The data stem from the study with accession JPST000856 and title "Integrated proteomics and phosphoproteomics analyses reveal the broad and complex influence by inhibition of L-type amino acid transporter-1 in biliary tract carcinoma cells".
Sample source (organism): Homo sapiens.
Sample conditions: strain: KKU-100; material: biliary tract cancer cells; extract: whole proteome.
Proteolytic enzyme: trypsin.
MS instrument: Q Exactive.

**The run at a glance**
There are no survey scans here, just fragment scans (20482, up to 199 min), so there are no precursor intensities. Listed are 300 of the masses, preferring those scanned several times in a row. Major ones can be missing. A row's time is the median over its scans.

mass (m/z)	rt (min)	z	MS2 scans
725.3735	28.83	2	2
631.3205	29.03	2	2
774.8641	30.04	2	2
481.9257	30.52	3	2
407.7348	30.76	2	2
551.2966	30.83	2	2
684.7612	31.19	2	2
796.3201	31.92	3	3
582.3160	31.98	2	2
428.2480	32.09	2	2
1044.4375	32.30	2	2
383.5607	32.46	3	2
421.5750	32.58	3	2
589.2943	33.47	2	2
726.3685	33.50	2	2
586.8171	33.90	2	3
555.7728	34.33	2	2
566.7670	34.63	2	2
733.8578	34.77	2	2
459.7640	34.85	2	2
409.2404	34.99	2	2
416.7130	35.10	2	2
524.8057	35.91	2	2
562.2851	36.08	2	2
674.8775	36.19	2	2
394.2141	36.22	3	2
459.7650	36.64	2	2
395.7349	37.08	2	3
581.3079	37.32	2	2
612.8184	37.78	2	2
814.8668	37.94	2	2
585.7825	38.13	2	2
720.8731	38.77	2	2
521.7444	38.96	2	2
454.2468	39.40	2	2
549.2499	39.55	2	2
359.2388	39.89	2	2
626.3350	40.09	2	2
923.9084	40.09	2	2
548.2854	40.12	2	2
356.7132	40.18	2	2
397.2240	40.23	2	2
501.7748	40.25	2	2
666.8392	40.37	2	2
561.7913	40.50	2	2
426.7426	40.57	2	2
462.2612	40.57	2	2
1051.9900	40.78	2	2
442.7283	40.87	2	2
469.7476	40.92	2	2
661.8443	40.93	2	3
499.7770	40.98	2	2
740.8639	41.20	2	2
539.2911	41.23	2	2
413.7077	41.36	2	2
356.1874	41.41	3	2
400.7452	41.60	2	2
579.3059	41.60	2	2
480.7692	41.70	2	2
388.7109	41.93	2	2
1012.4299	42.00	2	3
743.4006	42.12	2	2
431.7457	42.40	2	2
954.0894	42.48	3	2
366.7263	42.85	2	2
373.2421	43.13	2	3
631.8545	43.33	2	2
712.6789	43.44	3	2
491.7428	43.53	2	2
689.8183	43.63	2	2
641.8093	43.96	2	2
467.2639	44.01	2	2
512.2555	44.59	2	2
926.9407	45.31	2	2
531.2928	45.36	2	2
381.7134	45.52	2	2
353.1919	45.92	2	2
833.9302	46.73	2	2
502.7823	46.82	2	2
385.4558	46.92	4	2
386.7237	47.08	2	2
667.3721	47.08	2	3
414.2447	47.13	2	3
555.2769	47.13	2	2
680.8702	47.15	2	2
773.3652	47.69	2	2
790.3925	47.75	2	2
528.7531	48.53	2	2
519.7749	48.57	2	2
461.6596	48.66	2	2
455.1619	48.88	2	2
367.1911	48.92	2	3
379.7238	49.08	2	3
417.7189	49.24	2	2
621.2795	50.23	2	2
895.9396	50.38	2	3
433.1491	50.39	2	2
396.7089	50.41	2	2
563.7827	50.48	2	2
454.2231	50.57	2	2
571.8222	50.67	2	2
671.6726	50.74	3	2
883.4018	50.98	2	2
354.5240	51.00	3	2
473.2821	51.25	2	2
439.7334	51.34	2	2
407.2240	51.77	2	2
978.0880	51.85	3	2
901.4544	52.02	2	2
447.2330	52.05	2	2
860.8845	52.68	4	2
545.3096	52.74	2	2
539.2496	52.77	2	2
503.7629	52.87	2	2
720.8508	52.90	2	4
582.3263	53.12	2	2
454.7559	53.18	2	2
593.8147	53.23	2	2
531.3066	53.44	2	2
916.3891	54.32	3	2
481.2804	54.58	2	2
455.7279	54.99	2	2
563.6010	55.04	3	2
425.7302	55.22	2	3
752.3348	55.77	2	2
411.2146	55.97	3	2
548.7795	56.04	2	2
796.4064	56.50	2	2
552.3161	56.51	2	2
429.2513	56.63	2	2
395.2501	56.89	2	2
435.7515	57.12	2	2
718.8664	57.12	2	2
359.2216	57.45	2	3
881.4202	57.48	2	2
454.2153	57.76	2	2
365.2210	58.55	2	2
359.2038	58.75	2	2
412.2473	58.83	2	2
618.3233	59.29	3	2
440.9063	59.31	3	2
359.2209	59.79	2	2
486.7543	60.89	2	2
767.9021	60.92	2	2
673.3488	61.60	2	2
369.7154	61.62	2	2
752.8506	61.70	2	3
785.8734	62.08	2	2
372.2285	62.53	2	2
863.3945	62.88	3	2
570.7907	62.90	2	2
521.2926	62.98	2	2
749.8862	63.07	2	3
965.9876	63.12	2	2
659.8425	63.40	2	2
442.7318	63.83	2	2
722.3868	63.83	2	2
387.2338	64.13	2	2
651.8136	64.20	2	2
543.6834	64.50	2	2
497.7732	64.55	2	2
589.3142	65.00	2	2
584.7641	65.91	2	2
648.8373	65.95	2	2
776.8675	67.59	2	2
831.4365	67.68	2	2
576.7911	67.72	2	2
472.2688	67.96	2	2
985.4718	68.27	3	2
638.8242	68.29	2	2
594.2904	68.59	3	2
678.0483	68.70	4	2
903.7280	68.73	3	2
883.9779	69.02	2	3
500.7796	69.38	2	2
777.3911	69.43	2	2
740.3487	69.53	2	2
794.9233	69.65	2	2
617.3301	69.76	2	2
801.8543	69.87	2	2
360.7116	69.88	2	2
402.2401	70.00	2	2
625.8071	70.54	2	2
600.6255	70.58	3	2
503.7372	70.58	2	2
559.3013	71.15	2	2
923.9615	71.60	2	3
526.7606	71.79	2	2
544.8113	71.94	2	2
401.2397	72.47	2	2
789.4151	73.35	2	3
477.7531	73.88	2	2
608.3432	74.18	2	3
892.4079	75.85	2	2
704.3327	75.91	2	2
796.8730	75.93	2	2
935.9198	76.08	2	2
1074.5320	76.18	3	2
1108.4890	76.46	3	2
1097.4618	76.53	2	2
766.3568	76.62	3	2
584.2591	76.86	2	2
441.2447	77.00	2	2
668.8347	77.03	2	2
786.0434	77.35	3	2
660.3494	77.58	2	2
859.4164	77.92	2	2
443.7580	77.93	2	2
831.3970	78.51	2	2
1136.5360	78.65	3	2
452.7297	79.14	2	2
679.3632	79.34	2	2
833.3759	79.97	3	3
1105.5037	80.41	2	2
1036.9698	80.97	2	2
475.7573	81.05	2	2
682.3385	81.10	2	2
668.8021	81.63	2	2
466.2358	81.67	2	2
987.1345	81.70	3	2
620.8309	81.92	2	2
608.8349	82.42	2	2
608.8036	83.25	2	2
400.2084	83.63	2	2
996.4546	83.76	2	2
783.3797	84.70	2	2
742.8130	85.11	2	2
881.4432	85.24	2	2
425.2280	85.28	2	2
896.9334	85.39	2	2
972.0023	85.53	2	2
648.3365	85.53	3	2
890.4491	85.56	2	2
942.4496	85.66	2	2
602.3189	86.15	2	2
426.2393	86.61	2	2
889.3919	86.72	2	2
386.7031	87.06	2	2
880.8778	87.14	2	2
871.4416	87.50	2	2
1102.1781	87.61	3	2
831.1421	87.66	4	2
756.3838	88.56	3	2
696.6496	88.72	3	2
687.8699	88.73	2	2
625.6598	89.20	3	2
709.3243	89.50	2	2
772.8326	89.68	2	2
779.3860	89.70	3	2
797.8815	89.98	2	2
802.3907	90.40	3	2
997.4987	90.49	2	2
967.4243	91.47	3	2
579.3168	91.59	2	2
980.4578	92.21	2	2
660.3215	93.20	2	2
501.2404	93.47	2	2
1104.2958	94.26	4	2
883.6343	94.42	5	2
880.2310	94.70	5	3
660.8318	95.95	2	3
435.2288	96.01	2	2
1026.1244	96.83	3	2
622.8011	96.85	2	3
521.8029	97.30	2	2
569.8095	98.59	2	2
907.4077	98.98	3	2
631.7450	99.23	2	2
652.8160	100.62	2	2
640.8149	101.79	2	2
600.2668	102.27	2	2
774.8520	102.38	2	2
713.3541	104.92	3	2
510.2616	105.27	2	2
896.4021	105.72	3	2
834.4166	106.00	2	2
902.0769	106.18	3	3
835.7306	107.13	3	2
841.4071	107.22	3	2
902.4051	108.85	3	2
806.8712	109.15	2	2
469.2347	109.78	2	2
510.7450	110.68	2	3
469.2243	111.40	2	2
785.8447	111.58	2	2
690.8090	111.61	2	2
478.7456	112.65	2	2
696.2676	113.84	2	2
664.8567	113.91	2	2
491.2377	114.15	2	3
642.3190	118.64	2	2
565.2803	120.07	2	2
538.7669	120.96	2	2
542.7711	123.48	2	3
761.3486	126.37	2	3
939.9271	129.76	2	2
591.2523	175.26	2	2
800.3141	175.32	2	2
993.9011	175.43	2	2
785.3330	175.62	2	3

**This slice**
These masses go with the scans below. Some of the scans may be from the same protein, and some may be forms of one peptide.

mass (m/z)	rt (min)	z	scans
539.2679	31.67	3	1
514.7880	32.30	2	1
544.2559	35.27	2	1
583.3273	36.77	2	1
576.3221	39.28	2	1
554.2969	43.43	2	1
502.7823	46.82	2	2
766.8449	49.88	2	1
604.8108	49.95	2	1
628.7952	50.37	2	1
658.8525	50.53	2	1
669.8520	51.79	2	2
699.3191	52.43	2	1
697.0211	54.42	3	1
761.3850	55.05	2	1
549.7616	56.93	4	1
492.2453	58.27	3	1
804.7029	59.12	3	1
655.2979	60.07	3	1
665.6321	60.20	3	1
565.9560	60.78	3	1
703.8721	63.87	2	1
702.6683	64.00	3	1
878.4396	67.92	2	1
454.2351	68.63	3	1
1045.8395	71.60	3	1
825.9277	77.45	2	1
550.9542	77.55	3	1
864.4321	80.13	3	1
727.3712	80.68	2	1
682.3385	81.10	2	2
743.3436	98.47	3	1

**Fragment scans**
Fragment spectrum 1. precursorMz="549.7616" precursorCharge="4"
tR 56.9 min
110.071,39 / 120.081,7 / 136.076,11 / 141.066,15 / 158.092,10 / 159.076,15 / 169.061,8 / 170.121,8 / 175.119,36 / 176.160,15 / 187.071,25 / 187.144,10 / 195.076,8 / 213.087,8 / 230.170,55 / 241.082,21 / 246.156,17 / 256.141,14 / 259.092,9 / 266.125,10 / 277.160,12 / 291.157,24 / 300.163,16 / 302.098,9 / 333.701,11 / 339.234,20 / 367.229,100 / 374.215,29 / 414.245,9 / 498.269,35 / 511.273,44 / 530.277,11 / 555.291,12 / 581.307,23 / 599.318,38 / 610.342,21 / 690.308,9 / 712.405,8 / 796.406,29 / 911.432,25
Fragment annotation: y1+ +R at 175.119 | y2+ +A at 246.156 | y3+ +Q at 374.215 | y4+ +H at 511.273 | y4++ at 256.141 | y5+ +V at 610.342 | y7+ +GE at 796.406 | y8+ +N(+0.98) at 911.432 | b1+ +(+229.16)-H at 367.229 | b2+ +M at 498.269 | b3+ +T at 599.318 | b3++ at 300.163 | b4+ +L at 712.405 | y1-NH3+ at 158.092 | b3-H2O+ at 581.307 | b3-H2O++ at 291.157 | a1+ at 339.234 | int(EG-CO) at 159.076 | int(EG-H2O) at 169.061 | int(EG) at 187.071 | int(EE-H2O) at 241.082 | int(EE) at 259.092 | int(HQ) at 266.125 | int(EN(+0.98)G) at 302.098 | H immonium at 110.071 | cleaved tag at 230.170
Sequence: (+229.16)-HMTLEGEEEN(+0.98)GEVHQAR (confidence 0.98)
Protein: Eukaryotic translation initiation factor 2D (EIF2D, P41214)

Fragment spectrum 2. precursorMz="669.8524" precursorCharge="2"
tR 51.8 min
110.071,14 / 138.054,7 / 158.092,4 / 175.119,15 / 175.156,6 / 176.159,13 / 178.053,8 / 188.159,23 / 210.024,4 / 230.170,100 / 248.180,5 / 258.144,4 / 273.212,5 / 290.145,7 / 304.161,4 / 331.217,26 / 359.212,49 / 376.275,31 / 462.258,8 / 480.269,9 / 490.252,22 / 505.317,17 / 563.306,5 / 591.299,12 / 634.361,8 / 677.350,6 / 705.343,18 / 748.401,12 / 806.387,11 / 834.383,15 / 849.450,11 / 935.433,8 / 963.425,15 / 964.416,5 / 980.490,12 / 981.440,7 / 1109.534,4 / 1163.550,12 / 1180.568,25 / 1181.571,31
Fragment annotation: y1+ +K(+229.16) at 376.275 | y2+ +E at 505.317 | y3+ +E at 634.361 | y4+ +N at 748.401 | y5+ +T at 849.450 | y6+ +M at 980.490 | b1+ +(+229.16)-E at 359.212 | b2+ +M at 490.252 | b3+ +T at 591.299 | b4+ +N at 705.343 | b5+ +E at 834.383 | b6+ +E at 963.425 | a1+ at 331.217 | a2+ at 462.258 | a3+ at 563.306 | a4+ at 677.350 | a5+ at 806.387 | a6+ at 935.433 | cleaved tag at 230.170
Sequence: (+229.16)-EMTNEEK(+229.16) (confidence 0.99)
Protein: DNA topoisomerase 1 (TOP1, P11387)

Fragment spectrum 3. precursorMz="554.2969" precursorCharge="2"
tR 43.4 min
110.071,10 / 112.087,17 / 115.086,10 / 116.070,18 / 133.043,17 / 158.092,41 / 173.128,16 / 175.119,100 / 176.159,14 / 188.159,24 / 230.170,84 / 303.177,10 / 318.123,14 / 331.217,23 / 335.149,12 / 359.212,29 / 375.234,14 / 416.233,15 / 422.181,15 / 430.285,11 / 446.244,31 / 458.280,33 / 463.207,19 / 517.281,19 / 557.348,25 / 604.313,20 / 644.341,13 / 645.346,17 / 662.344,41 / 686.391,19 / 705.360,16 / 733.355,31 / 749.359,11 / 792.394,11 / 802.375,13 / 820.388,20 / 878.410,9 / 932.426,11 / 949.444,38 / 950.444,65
Fragment annotation: y1+ +R at 175.119 | y3+ +SI at 375.234 | y6+ +ASE at 662.344 | b1+ +(+229.16)-T at 331.217 | b2+ +D at 446.244 | b3+ +A at 517.281 | b4+ +S at 604.313 | b5+ +E at 733.355 | b6+ +S at 820.388 | y1-NH3+ at 158.092 | y6-H2O+ at 644.341 | b6-H2O+ at 802.375 | a5+ at 705.360 | a6+ at 792.394 | R-NH3 immonium at 112.087 | cleaved tag at 230.170
Sequence: (+229.16)-TDASESIR (confidence 0.99)
Protein: Nucleoside diphosphate kinase homolog 7 (NME7, Q9Y5B8)

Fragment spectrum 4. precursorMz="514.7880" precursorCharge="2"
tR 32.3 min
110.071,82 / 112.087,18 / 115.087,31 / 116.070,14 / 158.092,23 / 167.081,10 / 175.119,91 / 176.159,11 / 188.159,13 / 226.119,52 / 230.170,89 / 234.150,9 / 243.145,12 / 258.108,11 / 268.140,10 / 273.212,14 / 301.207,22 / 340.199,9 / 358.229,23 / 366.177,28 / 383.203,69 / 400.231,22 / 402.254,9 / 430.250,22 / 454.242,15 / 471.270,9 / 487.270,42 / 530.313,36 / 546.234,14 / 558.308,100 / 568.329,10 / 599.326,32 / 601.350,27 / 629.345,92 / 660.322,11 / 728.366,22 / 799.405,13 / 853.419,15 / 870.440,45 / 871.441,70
Fragment annotation: y1+ +R at 175.119 | y3+ +PQ at 400.231 | y4+ +A at 471.270 | y6+ +GA at 599.326 | y7+ +E at 728.366 | b1+ +(+229.16)-A at 301.207 | b2+ +E at 430.250 | b3+ +G at 487.270 | b4+ +A at 558.308 | b5+ +A at 629.345 | y1-NH3+ at 158.092 | y3-NH3+ at 383.203 | y4-NH3+ at 454.242 | a1+ at 273.212 | a2+ at 402.254 | a4+ at 530.313 | a5+ at 601.350 | int(PQ) at 226.119 | int(EGA) at 258.108 | R-NH3 immonium at 112.087 | cleaved tag at 230.170
Sequence: (+229.16)-AEGAAPQR (confidence 0.99)
Protein: Cytochrome P450 27C1 (CYP27C1, Q4G0S4)

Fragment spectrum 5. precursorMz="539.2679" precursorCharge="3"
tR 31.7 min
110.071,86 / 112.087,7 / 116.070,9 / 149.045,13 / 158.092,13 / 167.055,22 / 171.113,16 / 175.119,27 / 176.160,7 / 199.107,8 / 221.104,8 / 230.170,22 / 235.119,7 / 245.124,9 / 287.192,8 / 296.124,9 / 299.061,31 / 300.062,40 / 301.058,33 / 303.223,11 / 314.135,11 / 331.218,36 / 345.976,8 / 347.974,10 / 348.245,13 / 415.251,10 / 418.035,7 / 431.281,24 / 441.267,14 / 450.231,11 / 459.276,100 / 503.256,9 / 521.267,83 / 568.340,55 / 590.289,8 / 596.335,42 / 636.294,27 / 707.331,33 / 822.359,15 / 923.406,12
Fragment annotation: y1+ +R at 175.119 | y4+ +TSS at 450.231 | y5+ +A at 521.267 | y6+ +N(+0.98) at 636.294 | y7+ +A at 707.331 | y8+ +D at 822.359 | y9+ +T at 923.406 | b1+ +(+229.16)-T at 331.218 | b2+ +Q at 459.276 | b3+ +H at 596.335 | y1-NH3+ at 158.092 | y2-NH3+ at 245.124 | y5-H2O+ at 503.256 | b2-H2O+ at 441.267 | a1+ at 303.223 | a2+ at 431.281 | a3+ at 568.340 | int(PT-CO) at 171.113 | int(PT) at 199.107 | int(HP) at 235.119 | int(PTD-H2O) at 296.124 | int(PTD) at 314.135 | H immonium at 110.071 | R-NH3 immonium at 112.087 | cleaved tag at 230.170
Sequence: (+229.16)-TQHPTDAN(+0.98)ATSSR (confidence 0.99)
Protein: Kinesin-like protein KIF18B (KIF18B, Q86Y91)

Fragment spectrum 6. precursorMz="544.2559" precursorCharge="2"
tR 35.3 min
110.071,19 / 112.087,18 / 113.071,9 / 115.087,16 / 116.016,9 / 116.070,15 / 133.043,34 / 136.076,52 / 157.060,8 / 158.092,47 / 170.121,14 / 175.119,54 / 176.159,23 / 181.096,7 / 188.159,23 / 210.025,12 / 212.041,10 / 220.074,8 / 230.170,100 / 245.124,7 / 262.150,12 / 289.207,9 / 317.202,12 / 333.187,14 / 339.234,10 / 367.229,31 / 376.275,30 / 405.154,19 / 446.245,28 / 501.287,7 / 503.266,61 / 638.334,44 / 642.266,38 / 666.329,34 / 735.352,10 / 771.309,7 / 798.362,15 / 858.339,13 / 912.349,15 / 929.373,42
Fragment annotation: y1+ +R at 175.119 | y2+ +S at 262.150 | y5+ +GYC(+57.02) at 642.266 | y6+ +E at 771.309 | b1+ +(+229.16)-S at 317.202 | b2+ +E at 446.245 | b3+ +G at 503.266 | b4+ +Y at 666.329 | y1-NH3+ at 158.092 | y2-NH3+ at 245.124 | y3-NH3+ at 405.154 | a1+ at 289.207 | a4+ at 638.334 | R-NH3 immonium at 112.087 | C(cam) immonium at 133.043 | Y immonium at 136.076 | cleaved tag at 230.170
Sequence: (+229.16)-SEGYC(+57.02)SR (confidence 0.99)
Protein: Spondin-1 (SPON1, Q9HCB6)

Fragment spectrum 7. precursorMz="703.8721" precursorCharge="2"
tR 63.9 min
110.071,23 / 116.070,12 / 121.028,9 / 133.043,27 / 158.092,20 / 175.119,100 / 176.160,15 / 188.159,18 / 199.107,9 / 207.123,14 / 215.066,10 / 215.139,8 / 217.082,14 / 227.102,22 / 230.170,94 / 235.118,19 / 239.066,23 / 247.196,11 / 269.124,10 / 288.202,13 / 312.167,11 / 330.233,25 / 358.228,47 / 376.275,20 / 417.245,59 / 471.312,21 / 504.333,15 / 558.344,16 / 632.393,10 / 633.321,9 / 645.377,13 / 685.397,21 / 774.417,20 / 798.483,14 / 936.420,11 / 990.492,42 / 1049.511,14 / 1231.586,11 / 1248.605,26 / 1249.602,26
Fragment annotation: y1+ +R at 175.119 | y3+ +LE at 417.245 | y5+ +TD at 633.321 | y8+ +SSE at 936.420 | y9+ +L at 1049.511 | b1+ +(+229.16)-Q at 358.228 | b2+ +L at 471.312 | b3+ +S at 558.344 | b4+ +S at 645.377 | b5+ +E at 774.417 | b7+ +TD at 990.492 | y1-NH3+ at 158.092 | a1+ at 330.233 | int(SE) at 217.082 | cleaved tag at 230.170
Sequence: (+229.16)-QLSSETDLER (confidence 0.99)
Protein: Wolframin (WFS1, O76024)

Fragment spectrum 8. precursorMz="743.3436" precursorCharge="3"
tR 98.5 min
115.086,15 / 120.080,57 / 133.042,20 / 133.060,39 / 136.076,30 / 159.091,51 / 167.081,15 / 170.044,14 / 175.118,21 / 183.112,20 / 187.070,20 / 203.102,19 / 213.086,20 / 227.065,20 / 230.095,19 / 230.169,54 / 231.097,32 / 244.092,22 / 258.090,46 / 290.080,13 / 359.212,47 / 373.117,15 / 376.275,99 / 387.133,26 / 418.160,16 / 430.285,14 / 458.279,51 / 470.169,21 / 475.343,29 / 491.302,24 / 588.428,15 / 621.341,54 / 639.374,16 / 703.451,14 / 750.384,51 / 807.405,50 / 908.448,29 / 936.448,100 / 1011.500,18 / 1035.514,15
Fragment annotation: y1+ +N at 133.060 | b1+ +(+229.16)-E at 359.212 | b2+ +V at 458.279 | b3+ +Y at 621.341 | b4+ +E at 750.384 | b5+ +G at 807.405 | b6+ +E at 936.448 | b7+ +V at 1035.514 | y2-H2O+ at 244.092 | a2+ at 430.285 | a6+ at 908.448 | int(PC(+57.02)E) at 387.133 | C(cam) immonium at 133.042 | Y immonium at 136.076 | cleaved tag at 230.169
Sequence: (+229.16)-EVYEGEVTELTPC(+57.02)ETEN (confidence 0.99)
Protein: RuvB-like 1 (RUVBL1, Q9Y265)

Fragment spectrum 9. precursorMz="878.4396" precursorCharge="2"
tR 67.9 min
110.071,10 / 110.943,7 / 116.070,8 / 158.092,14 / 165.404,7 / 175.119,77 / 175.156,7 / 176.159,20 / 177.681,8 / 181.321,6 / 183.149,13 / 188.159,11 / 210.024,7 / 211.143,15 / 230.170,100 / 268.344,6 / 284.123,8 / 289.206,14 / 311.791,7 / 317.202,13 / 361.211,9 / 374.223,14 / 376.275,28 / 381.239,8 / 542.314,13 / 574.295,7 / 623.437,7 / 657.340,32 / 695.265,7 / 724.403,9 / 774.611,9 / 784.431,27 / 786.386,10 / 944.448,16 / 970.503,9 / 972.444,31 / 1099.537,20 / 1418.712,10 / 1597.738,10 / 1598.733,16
Fragment annotation: y1+ +R at 175.119 | y5+ at 574.295 | y7+ +PL at 784.431 | y9+ +GE at 970.503 | y10+ +E at 1099.537 | b1+ +(+229.16)-S at 317.202 | b2+ +G at 374.223 | b4+ +PA at 542.314 | b5+ +D at 657.340 | b6+ +E at 786.386 | b8+ +GE at 972.444 | y1-NH3+ at 158.092 | a1+ at 289.206 | a8+ at 944.448 | int(PL-CO) at 183.149 | int(PL) at 211.143 | int(PAD) at 284.123 | cleaved tag at 230.170
Sequence: (+229.16)-SGPADEGEPLVNADR (confidence 0.99)
Protein: Contactin-associated protein-like 3 (CNTNAP3, Q9BZ76)

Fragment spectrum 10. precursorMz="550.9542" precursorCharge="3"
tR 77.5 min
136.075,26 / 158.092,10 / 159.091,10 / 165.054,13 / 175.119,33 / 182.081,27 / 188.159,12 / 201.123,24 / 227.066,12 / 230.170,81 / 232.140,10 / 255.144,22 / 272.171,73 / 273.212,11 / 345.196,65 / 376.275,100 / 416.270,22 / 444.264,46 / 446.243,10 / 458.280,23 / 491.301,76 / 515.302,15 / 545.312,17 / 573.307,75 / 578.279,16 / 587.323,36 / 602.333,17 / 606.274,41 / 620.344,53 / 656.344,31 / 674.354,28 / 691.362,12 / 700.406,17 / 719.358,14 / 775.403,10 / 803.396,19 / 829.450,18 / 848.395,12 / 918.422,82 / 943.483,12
Fragment annotation: y1+ +K(+229.16) at 376.275 | y2+ +D at 491.301 | y3+ +E at 620.344 | b1+ +(+229.16)-D at 345.196 | b2+ +V at 444.264 | b3+ +E at 573.307 | b4+ +T at 674.354 | b5+ +E at 803.396 | b6+ +D at 918.422 | y3-H2O+ at 602.333 | b4-H2O+ at 656.344 | a2+ at 416.270 | a3+ at 545.312 | a5+ at 775.403 | cleaved tag at 230.170
Sequence: (+229.16)-DVETEDLEDK(+229.16) (confidence 0.99)
Protein: Antiviral innate immune response receptor RIG-I (RIGI, O95786)

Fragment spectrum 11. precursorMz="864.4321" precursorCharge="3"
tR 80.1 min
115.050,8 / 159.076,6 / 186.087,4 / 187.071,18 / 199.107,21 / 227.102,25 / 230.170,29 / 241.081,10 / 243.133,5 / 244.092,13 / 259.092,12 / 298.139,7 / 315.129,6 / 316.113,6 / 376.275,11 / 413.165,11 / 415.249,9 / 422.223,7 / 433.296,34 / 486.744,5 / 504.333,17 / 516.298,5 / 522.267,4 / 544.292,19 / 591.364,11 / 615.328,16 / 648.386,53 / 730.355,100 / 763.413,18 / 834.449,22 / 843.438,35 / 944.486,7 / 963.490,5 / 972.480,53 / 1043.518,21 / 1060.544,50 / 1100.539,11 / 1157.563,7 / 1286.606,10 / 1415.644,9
Fragment annotation: b3+ +(+229.16)-NEA at 544.292 | b4+ +A at 615.328 | b5+ +D at 730.355 | b7+ +EI at 972.480 | b8+ +A at 1043.518 | a3+ at 516.298 | a7+ at 944.486 | int(ADE) at 316.113 | cleaved tag at 230.170
Sequence: (+229.16)-NEAADEIATGAQVVDLLVSMC(+57.02)R (confidence 0.40); else (+229.16)-NEAADIEATGAQVVDLLVSMC(+57.02)R (confidence 0.20); else another sequence or form (confidence 0.40)
Protein: Protein mono-ADP-ribosyltransferase PARP8 (PARP8, Q8N3A8), if the peptide is right

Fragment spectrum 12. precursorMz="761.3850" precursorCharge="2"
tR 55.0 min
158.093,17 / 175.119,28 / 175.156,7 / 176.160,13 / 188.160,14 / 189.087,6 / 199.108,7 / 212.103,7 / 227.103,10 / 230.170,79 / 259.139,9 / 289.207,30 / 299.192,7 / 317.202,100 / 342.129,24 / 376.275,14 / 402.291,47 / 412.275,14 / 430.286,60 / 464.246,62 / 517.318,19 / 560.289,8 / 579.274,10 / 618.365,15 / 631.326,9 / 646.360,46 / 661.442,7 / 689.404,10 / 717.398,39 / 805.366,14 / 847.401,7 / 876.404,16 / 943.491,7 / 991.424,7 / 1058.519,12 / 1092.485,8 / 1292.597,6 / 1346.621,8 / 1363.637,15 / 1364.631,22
Fragment annotation: y1+ +R at 175.119 | y4+ +TST at 464.246 | y5+ +D at 579.274 | y7+ +PE at 805.366 | y8+ +A at 876.404 | y10+ +SE at 1092.485 | b1+ +(+229.16)-S at 317.202 | b2+ +L at 430.286 | b3+ +S at 517.318 | b4+ +E at 646.360 | b5+ +A at 717.398 | b7+ +PE at 943.491 | b8+ +D at 1058.519 | y1-NH3+ at 158.093 | y2-NH3+ at 259.139 | b2-H2O+ at 412.275 | a1+ at 289.207 | a2+ at 402.291 | a4+ at 618.365 | a5+ at 689.404 | int(TS) at 189.087 | int(PE-CO) at 199.108 | int(PE) at 227.103 | int(PED) at 342.129 | cleaved tag at 230.170
Sequence: (+229.16)-SLSEAPEDTSTR (confidence 0.99)
Protein: Eukaryotic translation initiation factor 2D (EIF2D, P41214)

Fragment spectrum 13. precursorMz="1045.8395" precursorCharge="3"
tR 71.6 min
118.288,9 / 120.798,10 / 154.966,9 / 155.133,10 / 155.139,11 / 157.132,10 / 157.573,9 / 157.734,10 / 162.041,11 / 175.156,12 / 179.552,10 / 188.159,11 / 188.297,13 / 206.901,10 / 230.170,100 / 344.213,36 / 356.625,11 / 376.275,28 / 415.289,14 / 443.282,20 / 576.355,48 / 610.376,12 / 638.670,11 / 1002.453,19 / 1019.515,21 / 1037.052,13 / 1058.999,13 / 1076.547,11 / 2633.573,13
Fragment annotation: y1+ +K(+229.16) at 376.275 | y3+ +AE at 576.355 | y7+ at 1019.515 | b1+ +(+229.16)-N at 344.213 | b2+ +V at 443.282 | b7+ at 1002.453 | b15++ at 1058.999 | a2+ at 415.289 | cleaved tag at 230.170
Sequence: (+229.16)-NVGEEEDEEK(+229.16)GPTEDAQEDAEK(+229.16) (confidence 0.90)
Protein: Protein CLEC16A (CLEC16A, Q2KHT3)

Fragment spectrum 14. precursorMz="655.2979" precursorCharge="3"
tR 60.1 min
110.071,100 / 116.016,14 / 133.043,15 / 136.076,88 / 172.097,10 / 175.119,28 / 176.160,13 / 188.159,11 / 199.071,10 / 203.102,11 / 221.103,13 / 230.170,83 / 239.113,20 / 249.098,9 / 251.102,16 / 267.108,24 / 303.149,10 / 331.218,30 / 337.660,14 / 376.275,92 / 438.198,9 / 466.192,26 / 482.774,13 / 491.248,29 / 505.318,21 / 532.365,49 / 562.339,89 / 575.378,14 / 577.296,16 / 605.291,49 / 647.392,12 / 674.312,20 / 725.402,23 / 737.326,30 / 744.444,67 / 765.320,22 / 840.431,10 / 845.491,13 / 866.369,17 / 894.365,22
Fragment annotation: y1+ +K(+229.16) at 376.275 | y2+ +E at 505.318 | y3+ +G at 562.339 | y4+ +Y at 725.402 | y5+ +D at 840.431 | y10++ at 737.326 | b1+ +(+229.16)-T at 331.218 | b2+ +C(+57.02) at 491.248 | b3+ +N at 605.291 | b4+ +C(+57.02) at 765.320 | b5+ +E at 894.365 | a3+ at 577.296 | a5+ at 866.369 | C(cam) immonium at 133.043 | Y immonium at 136.076 | cleaved tag at 230.170
Sequence: (+229.16)-TC(+57.02)NC(+57.02)ETEDYGEK(+229.16) (confidence 0.99)
Protein: Heterogeneous nuclear ribonucleoprotein U (HNRNPU, Q00839)

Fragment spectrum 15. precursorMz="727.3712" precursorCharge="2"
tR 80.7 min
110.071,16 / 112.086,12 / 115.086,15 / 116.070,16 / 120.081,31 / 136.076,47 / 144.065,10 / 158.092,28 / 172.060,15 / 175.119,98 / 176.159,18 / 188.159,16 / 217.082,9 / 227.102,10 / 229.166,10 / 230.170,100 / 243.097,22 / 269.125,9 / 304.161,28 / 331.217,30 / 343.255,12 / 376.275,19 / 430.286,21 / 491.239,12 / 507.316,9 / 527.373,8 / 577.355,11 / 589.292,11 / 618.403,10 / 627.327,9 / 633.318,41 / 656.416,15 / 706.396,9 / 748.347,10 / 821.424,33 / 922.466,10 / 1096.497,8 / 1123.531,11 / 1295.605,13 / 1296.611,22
Fragment annotation: y1+ +R at 175.119 | y2+ +E at 304.161 | y5+ +TVE at 633.318 | y6+ +D at 748.347 | y9+ +VFE at 1123.531 | b1+ +(+229.16)-T at 331.217 | b2+ +V at 430.286 | b3+ +F at 577.355 | b4+ +E at 706.396 | b5+ +D at 821.424 | b6+ +T at 922.466 | y1-NH3+ at 158.092 | int(DT) at 217.082 | R-NH3 immonium at 112.086 | F immonium at 120.081 | cleaved tag at 230.170
Sequence: (+229.16)-TVFEDTVEER (confidence 0.99)
Protein: a variant or close relative of Histone-binding protein RBBP4 (RBBP4, Q09028)

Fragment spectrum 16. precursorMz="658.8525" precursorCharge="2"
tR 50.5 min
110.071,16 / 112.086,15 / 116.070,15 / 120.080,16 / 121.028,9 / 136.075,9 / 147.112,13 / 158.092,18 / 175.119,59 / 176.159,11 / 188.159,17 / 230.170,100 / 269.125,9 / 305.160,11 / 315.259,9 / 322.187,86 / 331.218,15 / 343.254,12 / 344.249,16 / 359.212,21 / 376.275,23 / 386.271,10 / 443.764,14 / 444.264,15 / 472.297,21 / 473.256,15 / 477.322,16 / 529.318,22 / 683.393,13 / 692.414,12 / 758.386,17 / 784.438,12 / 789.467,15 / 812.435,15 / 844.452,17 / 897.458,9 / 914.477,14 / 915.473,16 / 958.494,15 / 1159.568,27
Fragment annotation: y1+ +R at 175.119 | y8+ at 844.452 | y9+ +N at 958.494 | b1+ +(+229.16)-E at 359.212 | b2+ +N at 473.256 | b5+ +PST at 758.386 | b7+ +VG at 914.477 | y1-NH3+ at 158.092 | b7-NH3+ at 897.458 | a1+ at 331.218 | R-NH3 immonium at 112.086 | cleaved tag at 230.170 | b7+ isotope at 915.473
Sequence: (+229.16)-ENPSTVGVER (confidence 0.99)
Protein: Exonuclease 1 (EXO1, Q9UQ84)

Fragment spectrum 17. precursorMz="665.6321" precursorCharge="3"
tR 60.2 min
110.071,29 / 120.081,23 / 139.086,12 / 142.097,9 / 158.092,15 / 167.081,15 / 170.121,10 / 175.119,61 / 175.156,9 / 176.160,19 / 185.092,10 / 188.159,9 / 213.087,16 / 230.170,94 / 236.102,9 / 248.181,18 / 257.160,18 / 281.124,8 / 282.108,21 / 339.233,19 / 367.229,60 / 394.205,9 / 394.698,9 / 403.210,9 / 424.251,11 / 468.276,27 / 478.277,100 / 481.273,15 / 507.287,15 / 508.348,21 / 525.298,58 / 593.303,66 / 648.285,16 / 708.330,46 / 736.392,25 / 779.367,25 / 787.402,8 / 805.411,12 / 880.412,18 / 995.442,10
Fragment annotation: y1+ +R at 175.119 | b4+ at 648.285 | y1-NH3+ at 158.092 | H immonium at 110.071 | cleaved tag at 230.170
Sequence: (+229.16)-DGMDNETGTESMVSHR (confidence 0.60); else another sequence or form (confidence 0.40)
Protein: Segment polarity protein dishevelled homolog DVL-1 (DVL1, O14640) (or a close relative), if the peptide is right

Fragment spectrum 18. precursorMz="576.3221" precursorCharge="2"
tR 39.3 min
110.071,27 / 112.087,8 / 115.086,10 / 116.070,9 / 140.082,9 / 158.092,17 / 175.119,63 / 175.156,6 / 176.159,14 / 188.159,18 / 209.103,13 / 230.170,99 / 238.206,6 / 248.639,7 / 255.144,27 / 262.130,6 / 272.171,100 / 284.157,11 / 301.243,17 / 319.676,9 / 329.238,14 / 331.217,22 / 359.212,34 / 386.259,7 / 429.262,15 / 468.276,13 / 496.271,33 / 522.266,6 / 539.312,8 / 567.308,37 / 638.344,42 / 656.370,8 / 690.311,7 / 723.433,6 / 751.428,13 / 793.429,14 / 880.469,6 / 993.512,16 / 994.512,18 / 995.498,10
Fragment annotation: y1+ +R at 175.119 | y2+ +P at 272.171 | y6+ at 656.370 | y7+ +H at 793.429 | b1+ +(+229.16)-E at 359.212 | b2+ +H at 496.271 | b3+ +A at 567.308 | b4+ +A at 638.344 | b4++ at 319.676 | b5+ +L at 751.428 | b6+ +E at 880.469 | y1-NH3+ at 158.092 | y2-NH3+ at 255.144 | a1+ at 331.217 | a2+ at 468.276 | a3+ at 539.312 | a5+ at 723.433 | int(HA) at 209.103 | H immonium at 110.071 | R-NH3 immonium at 112.087 | cleaved tag at 230.170
Sequence: (+229.16)-EHAALEPR (confidence 0.99)
Protein: Aconitate hydratase, mitochondrial (ACO2, Q99798)

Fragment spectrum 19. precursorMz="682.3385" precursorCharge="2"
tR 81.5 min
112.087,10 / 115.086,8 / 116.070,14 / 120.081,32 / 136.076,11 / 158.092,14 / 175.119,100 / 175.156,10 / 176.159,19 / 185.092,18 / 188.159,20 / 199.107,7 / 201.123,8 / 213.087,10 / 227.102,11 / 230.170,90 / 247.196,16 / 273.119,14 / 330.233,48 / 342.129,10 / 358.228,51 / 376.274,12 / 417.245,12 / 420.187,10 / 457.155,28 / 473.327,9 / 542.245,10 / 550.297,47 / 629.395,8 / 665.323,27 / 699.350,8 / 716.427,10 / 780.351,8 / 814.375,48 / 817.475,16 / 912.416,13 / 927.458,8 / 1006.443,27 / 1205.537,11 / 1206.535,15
Fragment annotation: y1+ +R at 175.119 | y4+ +LFD at 550.297 | y5+ +D at 665.323 | y6+ +D at 780.351 | y8+ +PE at 1006.443 | b1+ +(+229.16)-Q at 358.228 | b4+ +PED at 699.350 | b5+ +D at 814.375 | b6+ +L at 927.458 | y1-NH3+ at 158.092 | y2-NH3+ at 273.119 | y3-NH3+ at 420.187 | a1+ at 330.233 | int(PE-CO) at 199.107 | int(PE) at 227.102 | int(PED) at 342.129 | int(PEDD) at 457.155 | R-NH3 immonium at 112.087 | F immonium at 120.081 | cleaved tag at 230.170
Sequence: (+229.16)-QPEDDLFDR (confidence 0.99)
Protein: DNA topoisomerase 1 (TOP1, P11387)

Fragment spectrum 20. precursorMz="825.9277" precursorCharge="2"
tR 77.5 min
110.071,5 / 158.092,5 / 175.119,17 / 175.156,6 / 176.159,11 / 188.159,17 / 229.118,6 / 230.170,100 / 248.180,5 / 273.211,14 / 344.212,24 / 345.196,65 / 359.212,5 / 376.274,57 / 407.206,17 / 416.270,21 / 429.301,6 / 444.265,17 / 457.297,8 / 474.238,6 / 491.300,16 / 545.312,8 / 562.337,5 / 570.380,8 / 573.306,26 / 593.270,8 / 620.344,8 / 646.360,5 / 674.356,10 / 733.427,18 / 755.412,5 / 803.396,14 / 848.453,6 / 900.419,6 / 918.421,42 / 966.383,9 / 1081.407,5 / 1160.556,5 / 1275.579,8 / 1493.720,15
Same neutral mass as scan 10, in a different charge state and at about the same time. Recurring here: scan 10's b2+, b3+, b4+, b5+, b6+, y1+, y2+ and y3+.
Fragment annotation: y1+ +K(+229.16) at 376.274 | y2+ +D at 491.300 | y3+ +E at 620.344 | y4+ +L at 733.427 | y5+ +D at 848.453 | b1+ +(+229.16)-D at 345.196 | b2+ +V at 444.265 | b3+ +E at 573.306 | b4+ +T at 674.356 | b5+ +E at 803.396 | b6+ +D at 918.421 | b8+ +LE at 1160.556 | b9+ +D at 1275.579 | b6-H2O+ at 900.419 | a2+ at 416.270 | a3+ at 545.312 | a4+ at 646.360 | int(VE) at 229.118 | cleaved tag at 230.170
Sequence: (+229.16)-DVETEDLEDK(+229.16) (confidence 0.99)
Protein: Antiviral innate immune response receptor RIG-I (RIGI, O95786)

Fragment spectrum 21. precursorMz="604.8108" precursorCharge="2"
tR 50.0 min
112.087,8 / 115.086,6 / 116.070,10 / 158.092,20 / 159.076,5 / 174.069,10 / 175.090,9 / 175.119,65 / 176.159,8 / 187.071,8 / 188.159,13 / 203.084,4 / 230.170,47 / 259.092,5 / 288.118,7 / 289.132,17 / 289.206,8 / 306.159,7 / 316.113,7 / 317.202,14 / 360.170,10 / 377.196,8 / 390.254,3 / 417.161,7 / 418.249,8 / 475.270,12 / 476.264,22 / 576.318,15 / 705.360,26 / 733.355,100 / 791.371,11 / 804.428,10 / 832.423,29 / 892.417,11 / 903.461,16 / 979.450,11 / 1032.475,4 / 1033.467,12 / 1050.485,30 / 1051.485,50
Fragment annotation: y1+ +R at 175.119 | y2+ +M at 306.159 | y3+ +A at 377.196 | y4+ +V at 476.264 | y7+ +GEE at 791.371 | y8+ +T at 892.417 | b1+ +(+229.16)-S at 317.202 | b2+ +T at 418.249 | b3+ +G at 475.270 | b5+ +EE at 733.355 | b6+ +V at 832.423 | b7+ +A at 903.461 | y1-NH3+ at 158.092 | y2-NH3+ at 289.132 | y3-NH3+ at 360.170 | a1+ at 289.206 | a2+ at 390.254 | a5+ at 705.360 | a6+ at 804.428 | int(TG) at 159.076 | int(AM-CO) at 175.090 | int(GE) at 187.071 | int(AM) at 203.084 | int(EE) at 259.092 | int(TGE) at 288.118 | int(GEE) at 316.113 | int(TGEE) at 417.161 | R-NH3 immonium at 112.087 | cleaved tag at 230.170
Sequence: (+229.16)-STGEEVAMR (confidence 0.99)
Protein: Prelamin-A/C (LMNA, P02545)

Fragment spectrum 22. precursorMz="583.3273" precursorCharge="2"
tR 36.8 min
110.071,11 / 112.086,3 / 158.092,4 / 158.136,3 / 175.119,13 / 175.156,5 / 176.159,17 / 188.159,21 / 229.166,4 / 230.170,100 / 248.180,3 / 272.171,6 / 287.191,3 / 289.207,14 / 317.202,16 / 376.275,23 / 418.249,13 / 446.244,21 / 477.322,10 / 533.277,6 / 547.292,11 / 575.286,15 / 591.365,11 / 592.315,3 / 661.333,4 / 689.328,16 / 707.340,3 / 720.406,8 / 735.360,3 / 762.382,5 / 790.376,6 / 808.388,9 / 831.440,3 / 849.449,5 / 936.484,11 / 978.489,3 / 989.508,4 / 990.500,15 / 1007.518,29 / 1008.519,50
Fragment annotation: no assignments
Sequence: no confident match

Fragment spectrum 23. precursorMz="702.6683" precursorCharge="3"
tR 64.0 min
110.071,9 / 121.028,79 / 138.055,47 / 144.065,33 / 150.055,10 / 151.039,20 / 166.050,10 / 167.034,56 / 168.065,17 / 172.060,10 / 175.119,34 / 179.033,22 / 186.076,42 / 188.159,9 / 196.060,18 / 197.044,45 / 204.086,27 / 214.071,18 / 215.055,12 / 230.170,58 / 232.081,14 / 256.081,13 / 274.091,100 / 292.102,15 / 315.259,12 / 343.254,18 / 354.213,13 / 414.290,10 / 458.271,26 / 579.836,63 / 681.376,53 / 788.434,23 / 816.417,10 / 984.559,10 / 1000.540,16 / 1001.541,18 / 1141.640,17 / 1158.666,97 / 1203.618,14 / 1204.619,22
Fragment annotation: y1+ +R at 175.119 | y4+ +SPV at 458.271 | y8+ at 816.417 | b1+ +(+229.16)-L at 343.254 | b2+ +A at 414.290 | b6+ at 788.434 | b8+ +PV at 984.559 | y3-NH3+ at 354.213 | a1+ at 315.259 | oxonium HexNAc fragment at 138.055 | oxonium HexNAc fragment at 144.065 | oxonium HexNAc-2H2O at 168.065 | oxonium HexNAc-H2O at 186.076 | oxonium HexNAc at 204.086 | oxonium NeuAc-H2O at 274.091 | oxonium NeuAc at 292.102 | Y0++ at 579.836 | Y1++ at 681.376 | Y0+ at 1158.666 | cleaved tag at 230.170
Sequence: (+229.16)-LAGTESPVR with O-linked sugar of composition HexNAc1Hex1NeuAc2 (+947.323 Da); the site is not settled (confidence 0.90)
Protein: Transferrin receptor protein 1 (TFRC, P02786)

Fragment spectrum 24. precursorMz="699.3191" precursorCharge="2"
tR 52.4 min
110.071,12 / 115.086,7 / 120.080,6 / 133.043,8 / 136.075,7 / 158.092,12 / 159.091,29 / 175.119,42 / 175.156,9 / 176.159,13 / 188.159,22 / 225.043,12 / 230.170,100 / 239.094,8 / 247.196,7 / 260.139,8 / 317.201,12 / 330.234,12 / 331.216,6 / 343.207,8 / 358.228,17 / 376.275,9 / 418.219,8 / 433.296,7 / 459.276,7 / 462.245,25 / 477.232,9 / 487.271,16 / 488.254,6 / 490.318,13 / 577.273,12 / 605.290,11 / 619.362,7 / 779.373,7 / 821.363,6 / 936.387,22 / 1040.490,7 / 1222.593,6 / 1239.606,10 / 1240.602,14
Fragment annotation: y1+ +R at 175.119 | y3+ +TW at 462.245 | y4+ +D at 577.273 | b1+ +(+229.16)-S at 317.201 | b2+ +C(+57.02) at 477.232 | b3+ +Q at 605.290 | b5+ +TD at 821.363 | b6+ +D at 936.387 | y1-NH3+ at 158.092 | C(cam) immonium at 133.043 | W immonium at 159.091 | cleaved tag at 230.170
Sequence: (+229.16)-SC(+57.02)QTDDTWR (confidence 0.99)
Protein: Zinc finger MYM-type protein 2 (ZMYM2, Q9UBW7)

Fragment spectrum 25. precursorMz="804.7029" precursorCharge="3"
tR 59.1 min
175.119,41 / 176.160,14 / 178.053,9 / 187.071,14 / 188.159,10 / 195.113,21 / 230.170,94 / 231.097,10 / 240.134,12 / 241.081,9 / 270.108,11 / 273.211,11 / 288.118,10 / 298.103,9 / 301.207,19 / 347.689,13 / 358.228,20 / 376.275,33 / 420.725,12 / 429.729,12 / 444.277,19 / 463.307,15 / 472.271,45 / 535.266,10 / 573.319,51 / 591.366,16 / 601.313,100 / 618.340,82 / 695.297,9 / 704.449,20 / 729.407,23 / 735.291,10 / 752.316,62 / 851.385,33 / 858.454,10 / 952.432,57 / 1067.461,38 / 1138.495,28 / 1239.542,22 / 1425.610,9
Fragment annotation: y1+ +R at 175.119 | y4+ +C(+57.02)SL at 535.266 | y5+ +C(+57.02) at 695.297 | y6+ +G at 752.316 | y7+ +V at 851.385 | y8+ +T at 952.432 | y9+ +D at 1067.461 | y10+ +A at 1138.495 | y11+ +T at 1239.542 | y13+ +GE at 1425.610 | b5+ at 729.407 | b6+ +E at 858.454 | b6++ at 429.729 | y6-NH3+ at 735.291 | b6-H2O++ at 420.725 | int(GET-H2O) at 270.108 | int(GET) at 288.118 | cleaved tag at 230.170
Sequence: AGNEK(+229.16)EEGETADTVGC(+57.02)C(+57.02)SLR (confidence 0.99)
Protein: DNA topoisomerase 1 (TOP1, P11387)

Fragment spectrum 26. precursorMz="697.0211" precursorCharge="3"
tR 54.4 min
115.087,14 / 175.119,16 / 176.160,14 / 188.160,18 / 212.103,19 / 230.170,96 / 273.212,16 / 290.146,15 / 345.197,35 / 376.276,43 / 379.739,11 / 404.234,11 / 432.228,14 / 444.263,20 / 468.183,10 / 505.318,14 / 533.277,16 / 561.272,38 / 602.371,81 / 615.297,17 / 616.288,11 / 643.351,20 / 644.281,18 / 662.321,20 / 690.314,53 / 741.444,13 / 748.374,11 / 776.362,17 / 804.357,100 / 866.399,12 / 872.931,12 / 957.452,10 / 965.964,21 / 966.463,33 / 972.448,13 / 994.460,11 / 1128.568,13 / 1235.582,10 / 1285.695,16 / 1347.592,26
Fragment annotation: y1+ +K(+229.16) at 376.276 | y2+ +E at 505.318 | y3+ +P at 602.371 | y4++ +R at 379.739 | y5++ +E at 444.263 | y9+ at 1285.695 | y9++ at 643.351 | y13++ at 872.931 | b1+ +(+229.16)-D at 345.197 | b2+ +S at 432.228 | b3+ +E at 561.272 | b4+ +E at 690.314 | b5+ +N at 804.357 | b7+ +PA at 972.448 | y4-NH3+ at 741.444 | a2+ at 404.234 | a3+ at 533.277 | a4+ at 662.321 | a5+ at 776.362 | int(NP) at 212.103 | cleaved tag at 230.170
Sequence: (+229.16)-DSEENPATEERPEK(+229.16) (confidence 0.99)
Protein: Syntaxin-18 (STX18, Q9P2W9)

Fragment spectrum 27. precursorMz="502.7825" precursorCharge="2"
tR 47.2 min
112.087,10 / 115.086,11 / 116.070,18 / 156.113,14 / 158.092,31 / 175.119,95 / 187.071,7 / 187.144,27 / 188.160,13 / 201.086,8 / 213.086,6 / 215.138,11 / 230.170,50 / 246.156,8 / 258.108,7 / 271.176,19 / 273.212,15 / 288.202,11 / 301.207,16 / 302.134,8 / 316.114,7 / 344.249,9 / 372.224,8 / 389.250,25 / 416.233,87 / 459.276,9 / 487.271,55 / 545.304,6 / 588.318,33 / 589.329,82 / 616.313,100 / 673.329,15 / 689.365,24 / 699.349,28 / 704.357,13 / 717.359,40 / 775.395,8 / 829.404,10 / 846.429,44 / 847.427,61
Fragment annotation: y1+ +R at 175.119 | y2+ +L at 288.202 | y3+ +T at 389.250 | y5+ +AE at 589.329 | y6+ +D at 704.357 | b1+ +(+229.16)-A at 301.207 | b2+ +D at 416.233 | b3+ +A at 487.271 | b4+ +E at 616.313 | b5+ +T at 717.359 | y1-NH3+ at 158.092 | y2-NH3+ at 271.176 | y3-NH3+ at 372.224 | b5-H2O+ at 699.349 | a1+ at 273.212 | a3+ at 459.276 | a4+ at 588.318 | a5+ at 689.365 | int(DA) at 187.071 | int(TL-CO) at 187.144 | int(AE) at 201.086 | int(TL) at 215.138 | int(AET) at 302.134 | int(DAE) at 316.114 | R-NH3 immonium at 112.087 | cleaved tag at 230.170
Sequence: (+229.16)-ADAETLR (confidence 0.99)
Protein: Annexin A5 (ANXA5, P08758)

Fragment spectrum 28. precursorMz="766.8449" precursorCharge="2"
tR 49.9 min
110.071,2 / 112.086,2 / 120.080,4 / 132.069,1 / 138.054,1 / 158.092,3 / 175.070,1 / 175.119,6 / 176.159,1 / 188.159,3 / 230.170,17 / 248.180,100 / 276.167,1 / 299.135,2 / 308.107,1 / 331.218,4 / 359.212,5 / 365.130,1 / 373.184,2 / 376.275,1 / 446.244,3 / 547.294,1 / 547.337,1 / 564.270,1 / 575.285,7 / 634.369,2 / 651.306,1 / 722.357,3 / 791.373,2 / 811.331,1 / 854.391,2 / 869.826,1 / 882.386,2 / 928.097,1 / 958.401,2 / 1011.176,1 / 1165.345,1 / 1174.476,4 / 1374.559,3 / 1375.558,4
Fragment annotation: y1+ +R at 175.119 | y2+ +T at 276.167 | y5+ +SSN at 564.270 | y6+ +S at 651.306 | y7+ +C(+57.02) at 811.331 | y8+ +F at 958.401 | y10+ +SE at 1174.476 | b1+ +(+229.16)-E at 359.212 | b2+ +S at 446.244 | b3+ +E at 575.285 | b4+ +F at 722.357 | b5+ +C(+57.02) at 882.386 | y1-NH3+ at 158.092 | y3-NH3+ at 373.184 | a1+ at 331.218 | a3+ at 547.294 | a5+ at 854.391 | R-NH3 immonium at 112.086 | F immonium at 120.080 | cleaved tag at 230.170
Sequence: (+229.16)-ESEFC(+57.02)SSSNTR (confidence 0.99)
Protein: Triacylglycerol hydrolase DDHD2 (DDHD2, O94830)

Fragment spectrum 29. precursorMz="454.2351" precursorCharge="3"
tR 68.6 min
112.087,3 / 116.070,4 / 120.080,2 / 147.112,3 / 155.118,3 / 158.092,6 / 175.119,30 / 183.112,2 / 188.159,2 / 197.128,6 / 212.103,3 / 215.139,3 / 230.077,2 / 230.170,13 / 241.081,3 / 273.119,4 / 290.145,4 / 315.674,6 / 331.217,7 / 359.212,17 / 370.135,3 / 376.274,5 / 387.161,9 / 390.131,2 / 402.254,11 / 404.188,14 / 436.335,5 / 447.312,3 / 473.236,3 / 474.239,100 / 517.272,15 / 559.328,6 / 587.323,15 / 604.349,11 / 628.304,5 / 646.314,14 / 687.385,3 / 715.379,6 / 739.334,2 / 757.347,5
Fragment annotation: y1+ +R at 175.119 | y2+ +D at 290.145 | y3+ +N at 404.188 | y4+ +L at 517.272 | y5+ +E at 646.314 | b1+ +(+229.16)-E at 359.212 | b2+ +D at 474.239 | b3+ +L at 587.323 | b4+ +Q at 715.379 | y1-NH3+ at 158.092 | y2-NH3+ at 273.119 | y3-NH3+ at 387.161 | y5-H2O+ at 628.304 | y6-NH3+ at 757.347 | a1+ at 331.217 | a3+ at 559.328 | a4+ at 687.385 | int(ND) at 230.077 | R-NH3 immonium at 112.087 | cleaved tag at 230.170
Sequence: (+229.16)-EDLQELNDR (confidence 0.99)
Protein: Prelamin-A/C (LMNA, P02545)

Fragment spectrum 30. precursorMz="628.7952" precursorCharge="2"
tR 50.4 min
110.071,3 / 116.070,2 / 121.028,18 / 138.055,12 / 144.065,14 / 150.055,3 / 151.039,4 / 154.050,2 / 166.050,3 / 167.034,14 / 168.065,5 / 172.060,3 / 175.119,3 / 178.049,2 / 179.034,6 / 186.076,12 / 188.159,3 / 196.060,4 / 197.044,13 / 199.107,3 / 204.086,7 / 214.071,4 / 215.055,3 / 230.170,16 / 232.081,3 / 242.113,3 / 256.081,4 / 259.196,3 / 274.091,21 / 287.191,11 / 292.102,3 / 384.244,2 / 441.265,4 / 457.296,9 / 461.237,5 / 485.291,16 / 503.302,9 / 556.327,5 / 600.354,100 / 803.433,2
Fragment annotation: no assignments
Sequence: no confident match

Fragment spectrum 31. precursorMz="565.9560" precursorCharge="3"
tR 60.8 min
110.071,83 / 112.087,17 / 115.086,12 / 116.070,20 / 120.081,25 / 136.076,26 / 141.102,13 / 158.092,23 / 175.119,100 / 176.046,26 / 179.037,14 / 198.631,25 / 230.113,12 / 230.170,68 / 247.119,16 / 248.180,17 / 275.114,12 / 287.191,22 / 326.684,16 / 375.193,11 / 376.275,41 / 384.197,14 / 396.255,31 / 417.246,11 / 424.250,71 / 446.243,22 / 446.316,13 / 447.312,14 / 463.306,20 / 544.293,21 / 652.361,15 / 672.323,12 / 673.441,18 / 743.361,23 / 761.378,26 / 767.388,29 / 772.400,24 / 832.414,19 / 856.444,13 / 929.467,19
Fragment annotation: y1+ +R at 175.119 | y3+ +IE at 417.246 | y6+ +SQE at 761.378 | y7+ +A at 832.414 | y8+ +P at 929.467 | b1+ +(+229.16)-G at 287.191 | b2+ +H at 424.250 | b4+ +LD at 652.361 | b4++ at 326.684 | b5+ +D at 767.388 | b5++ at 384.197 | y1-NH3+ at 158.092 | y6-H2O+ at 743.361 | b5-H2O++ at 375.193 | a2+ at 396.255 | H immonium at 110.071 | R-NH3 immonium at 112.087 | cleaved tag at 230.170
Sequence: (+229.16)-GHLDDPASQEIER (confidence 0.99)
Protein: Aconitate hydratase, mitochondrial (ACO2, Q99798)

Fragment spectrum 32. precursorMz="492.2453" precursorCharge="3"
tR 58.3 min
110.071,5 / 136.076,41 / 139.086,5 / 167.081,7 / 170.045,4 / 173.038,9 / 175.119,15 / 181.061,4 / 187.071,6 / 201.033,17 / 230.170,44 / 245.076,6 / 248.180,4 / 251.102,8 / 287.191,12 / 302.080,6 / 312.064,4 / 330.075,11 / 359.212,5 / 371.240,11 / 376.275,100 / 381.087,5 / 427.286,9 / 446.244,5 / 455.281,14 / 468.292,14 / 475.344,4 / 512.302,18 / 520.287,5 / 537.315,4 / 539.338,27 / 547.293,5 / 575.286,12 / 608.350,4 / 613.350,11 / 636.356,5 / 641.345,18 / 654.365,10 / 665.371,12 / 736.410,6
Fragment annotation: y1+ +R at 175.119 | y3+ +PV at 371.240 | y4+ +P at 468.292 | b1+ +(+229.16)-G at 287.191 | b3+ +PA at 455.281 | b4+ +G at 512.302 | b5+ +E at 641.345 | y5-H3PO4+ at 537.315 | y6-H3PO4+ at 608.350 | y7-H3PO4+ at 665.371 | y8-H3PO4+ at 736.410 | a3+ at 427.286 | a5+ at 613.350 | cleaved tag at 230.170
Sequence: (+229.16)-GPAGEAGAS(+79.97)PPVR (confidence 0.99)
Protein: Beta-2-syntrophin (SNTB2, Q13425)

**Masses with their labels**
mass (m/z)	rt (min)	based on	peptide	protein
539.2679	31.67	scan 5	(+229.16)-TQHPTDAN(+0.98)ATSSR	KIF18B
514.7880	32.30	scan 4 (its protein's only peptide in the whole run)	(+229.16)-AEGAAPQR	CYP27C1 (rests on one peptide)
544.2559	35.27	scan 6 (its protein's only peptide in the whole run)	(+229.16)-SEGYC(+57.02)SR	SPON1 (rests on one peptide)
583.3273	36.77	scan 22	unknown	-
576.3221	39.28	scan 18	(+229.16)-EHAALEPR	ACO2
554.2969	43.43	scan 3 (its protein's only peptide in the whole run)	(+229.16)-TDASESIR	NME7 (rests on one peptide)
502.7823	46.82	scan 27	(+229.16)-ADAETLR	ANXA5
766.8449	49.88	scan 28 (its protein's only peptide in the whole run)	(+229.16)-ESEFC(+57.02)SSSNTR	DDHD2 (rests on one peptide)
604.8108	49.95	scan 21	(+229.16)-STGEEVAMR	LMNA
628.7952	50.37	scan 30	unknown	-
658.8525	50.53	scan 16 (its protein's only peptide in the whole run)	(+229.16)-ENPSTVGVER	EXO1 (rests on one peptide)
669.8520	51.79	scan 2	(+229.16)-EMTNEEK(+229.16)	TOP1
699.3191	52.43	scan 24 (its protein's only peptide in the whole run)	(+229.16)-SC(+57.02)QTDDTWR	ZMYM2 (rests on one peptide)
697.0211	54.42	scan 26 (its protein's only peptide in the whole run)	(+229.16)-DSEENPATEERPEK(+229.16)	STX18 (rests on one peptide)
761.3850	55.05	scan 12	(+229.16)-SLSEAPEDTSTR	EIF2D
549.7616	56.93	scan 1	(+229.16)-HMTLEGEEEN(+0.98)GEVHQAR	EIF2D
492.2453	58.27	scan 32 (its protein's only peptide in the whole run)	(+229.16)-GPAGEAGAS(+79.97)PPVR	SNTB2 (rests on one peptide)
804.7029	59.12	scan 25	AGNEK(+229.16)EEGETADTVGC(+57.02)C(+57.02)SLR	TOP1
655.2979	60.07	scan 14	(+229.16)-TC(+57.02)NC(+57.02)ETEDYGEK(+229.16)	HNRNPU
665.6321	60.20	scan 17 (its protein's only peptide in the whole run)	(+229.16)-DGMDNETGTESMVSHR (uncertain)	DVL1 (or a close relative), if the peptide is right (rests on one peptide)
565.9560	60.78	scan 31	(+229.16)-GHLDDPASQEIER	ACO2
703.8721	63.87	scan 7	(+229.16)-QLSSETDLER	WFS1
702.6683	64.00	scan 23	(+229.16)-LAGTESPVR with O-linked sugar of composition HexNAc1Hex1NeuAc2 (+947.323 Da) (unlocalised)	TFRC
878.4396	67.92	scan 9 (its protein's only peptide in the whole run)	(+229.16)-SGPADEGEPLVNADR	CNTNAP3 (rests on one peptide)
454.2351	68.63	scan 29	(+229.16)-EDLQELNDR	LMNA
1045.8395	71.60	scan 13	(+229.16)-NVGEEEDEEK(+229.16)GPTEDAQEDAEK(+229.16)	CLEC16A
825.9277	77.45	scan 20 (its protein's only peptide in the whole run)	(+229.16)-DVETEDLEDK(+229.16)	RIGI (rests on one peptide)
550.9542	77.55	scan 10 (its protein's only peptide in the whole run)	(+229.16)-DVETEDLEDK(+229.16)	RIGI (rests on one peptide)
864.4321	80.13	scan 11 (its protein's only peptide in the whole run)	(+229.16)-NEAADEIATGAQVVDLLVSMC(+57.02)R (only a guess)	PARP8, if the peptide is right (rests on one peptide)
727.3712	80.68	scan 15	(+229.16)-TVFEDTVEER	a variant or close relative of RBBP4
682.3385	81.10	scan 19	(+229.16)-QPEDDLFDR	TOP1
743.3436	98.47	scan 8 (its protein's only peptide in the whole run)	(+229.16)-EVYEGEVTELTPC(+57.02)ETEN	RUVBL1 (rests on one peptide)

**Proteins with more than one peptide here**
- Scans 1 and 12: 2 peptides of Eukaryotic translation initiation factor 2D (EIF2D, P41214). These scans cover residues 217-233 and 237-248 of its 584 residues.
- Scans 2, 19 and 25: 3 peptides of DNA topoisomerase 1 (TOP1, P11387). These scans cover residues 285-291, 489-508 and 559-567 of its 765 residues.
- Scans 18 and 31: 2 peptides of Aconitate hydratase, mitochondrial (ACO2, Q99798). These scans cover residues 72-84 and 672-679 of its 780 residues.
- Scans 21 and 29: 2 peptides of Prelamin-A/C (LMNA, P02545). These scans cover residues 33-41 and 533-541 of its 664 residues.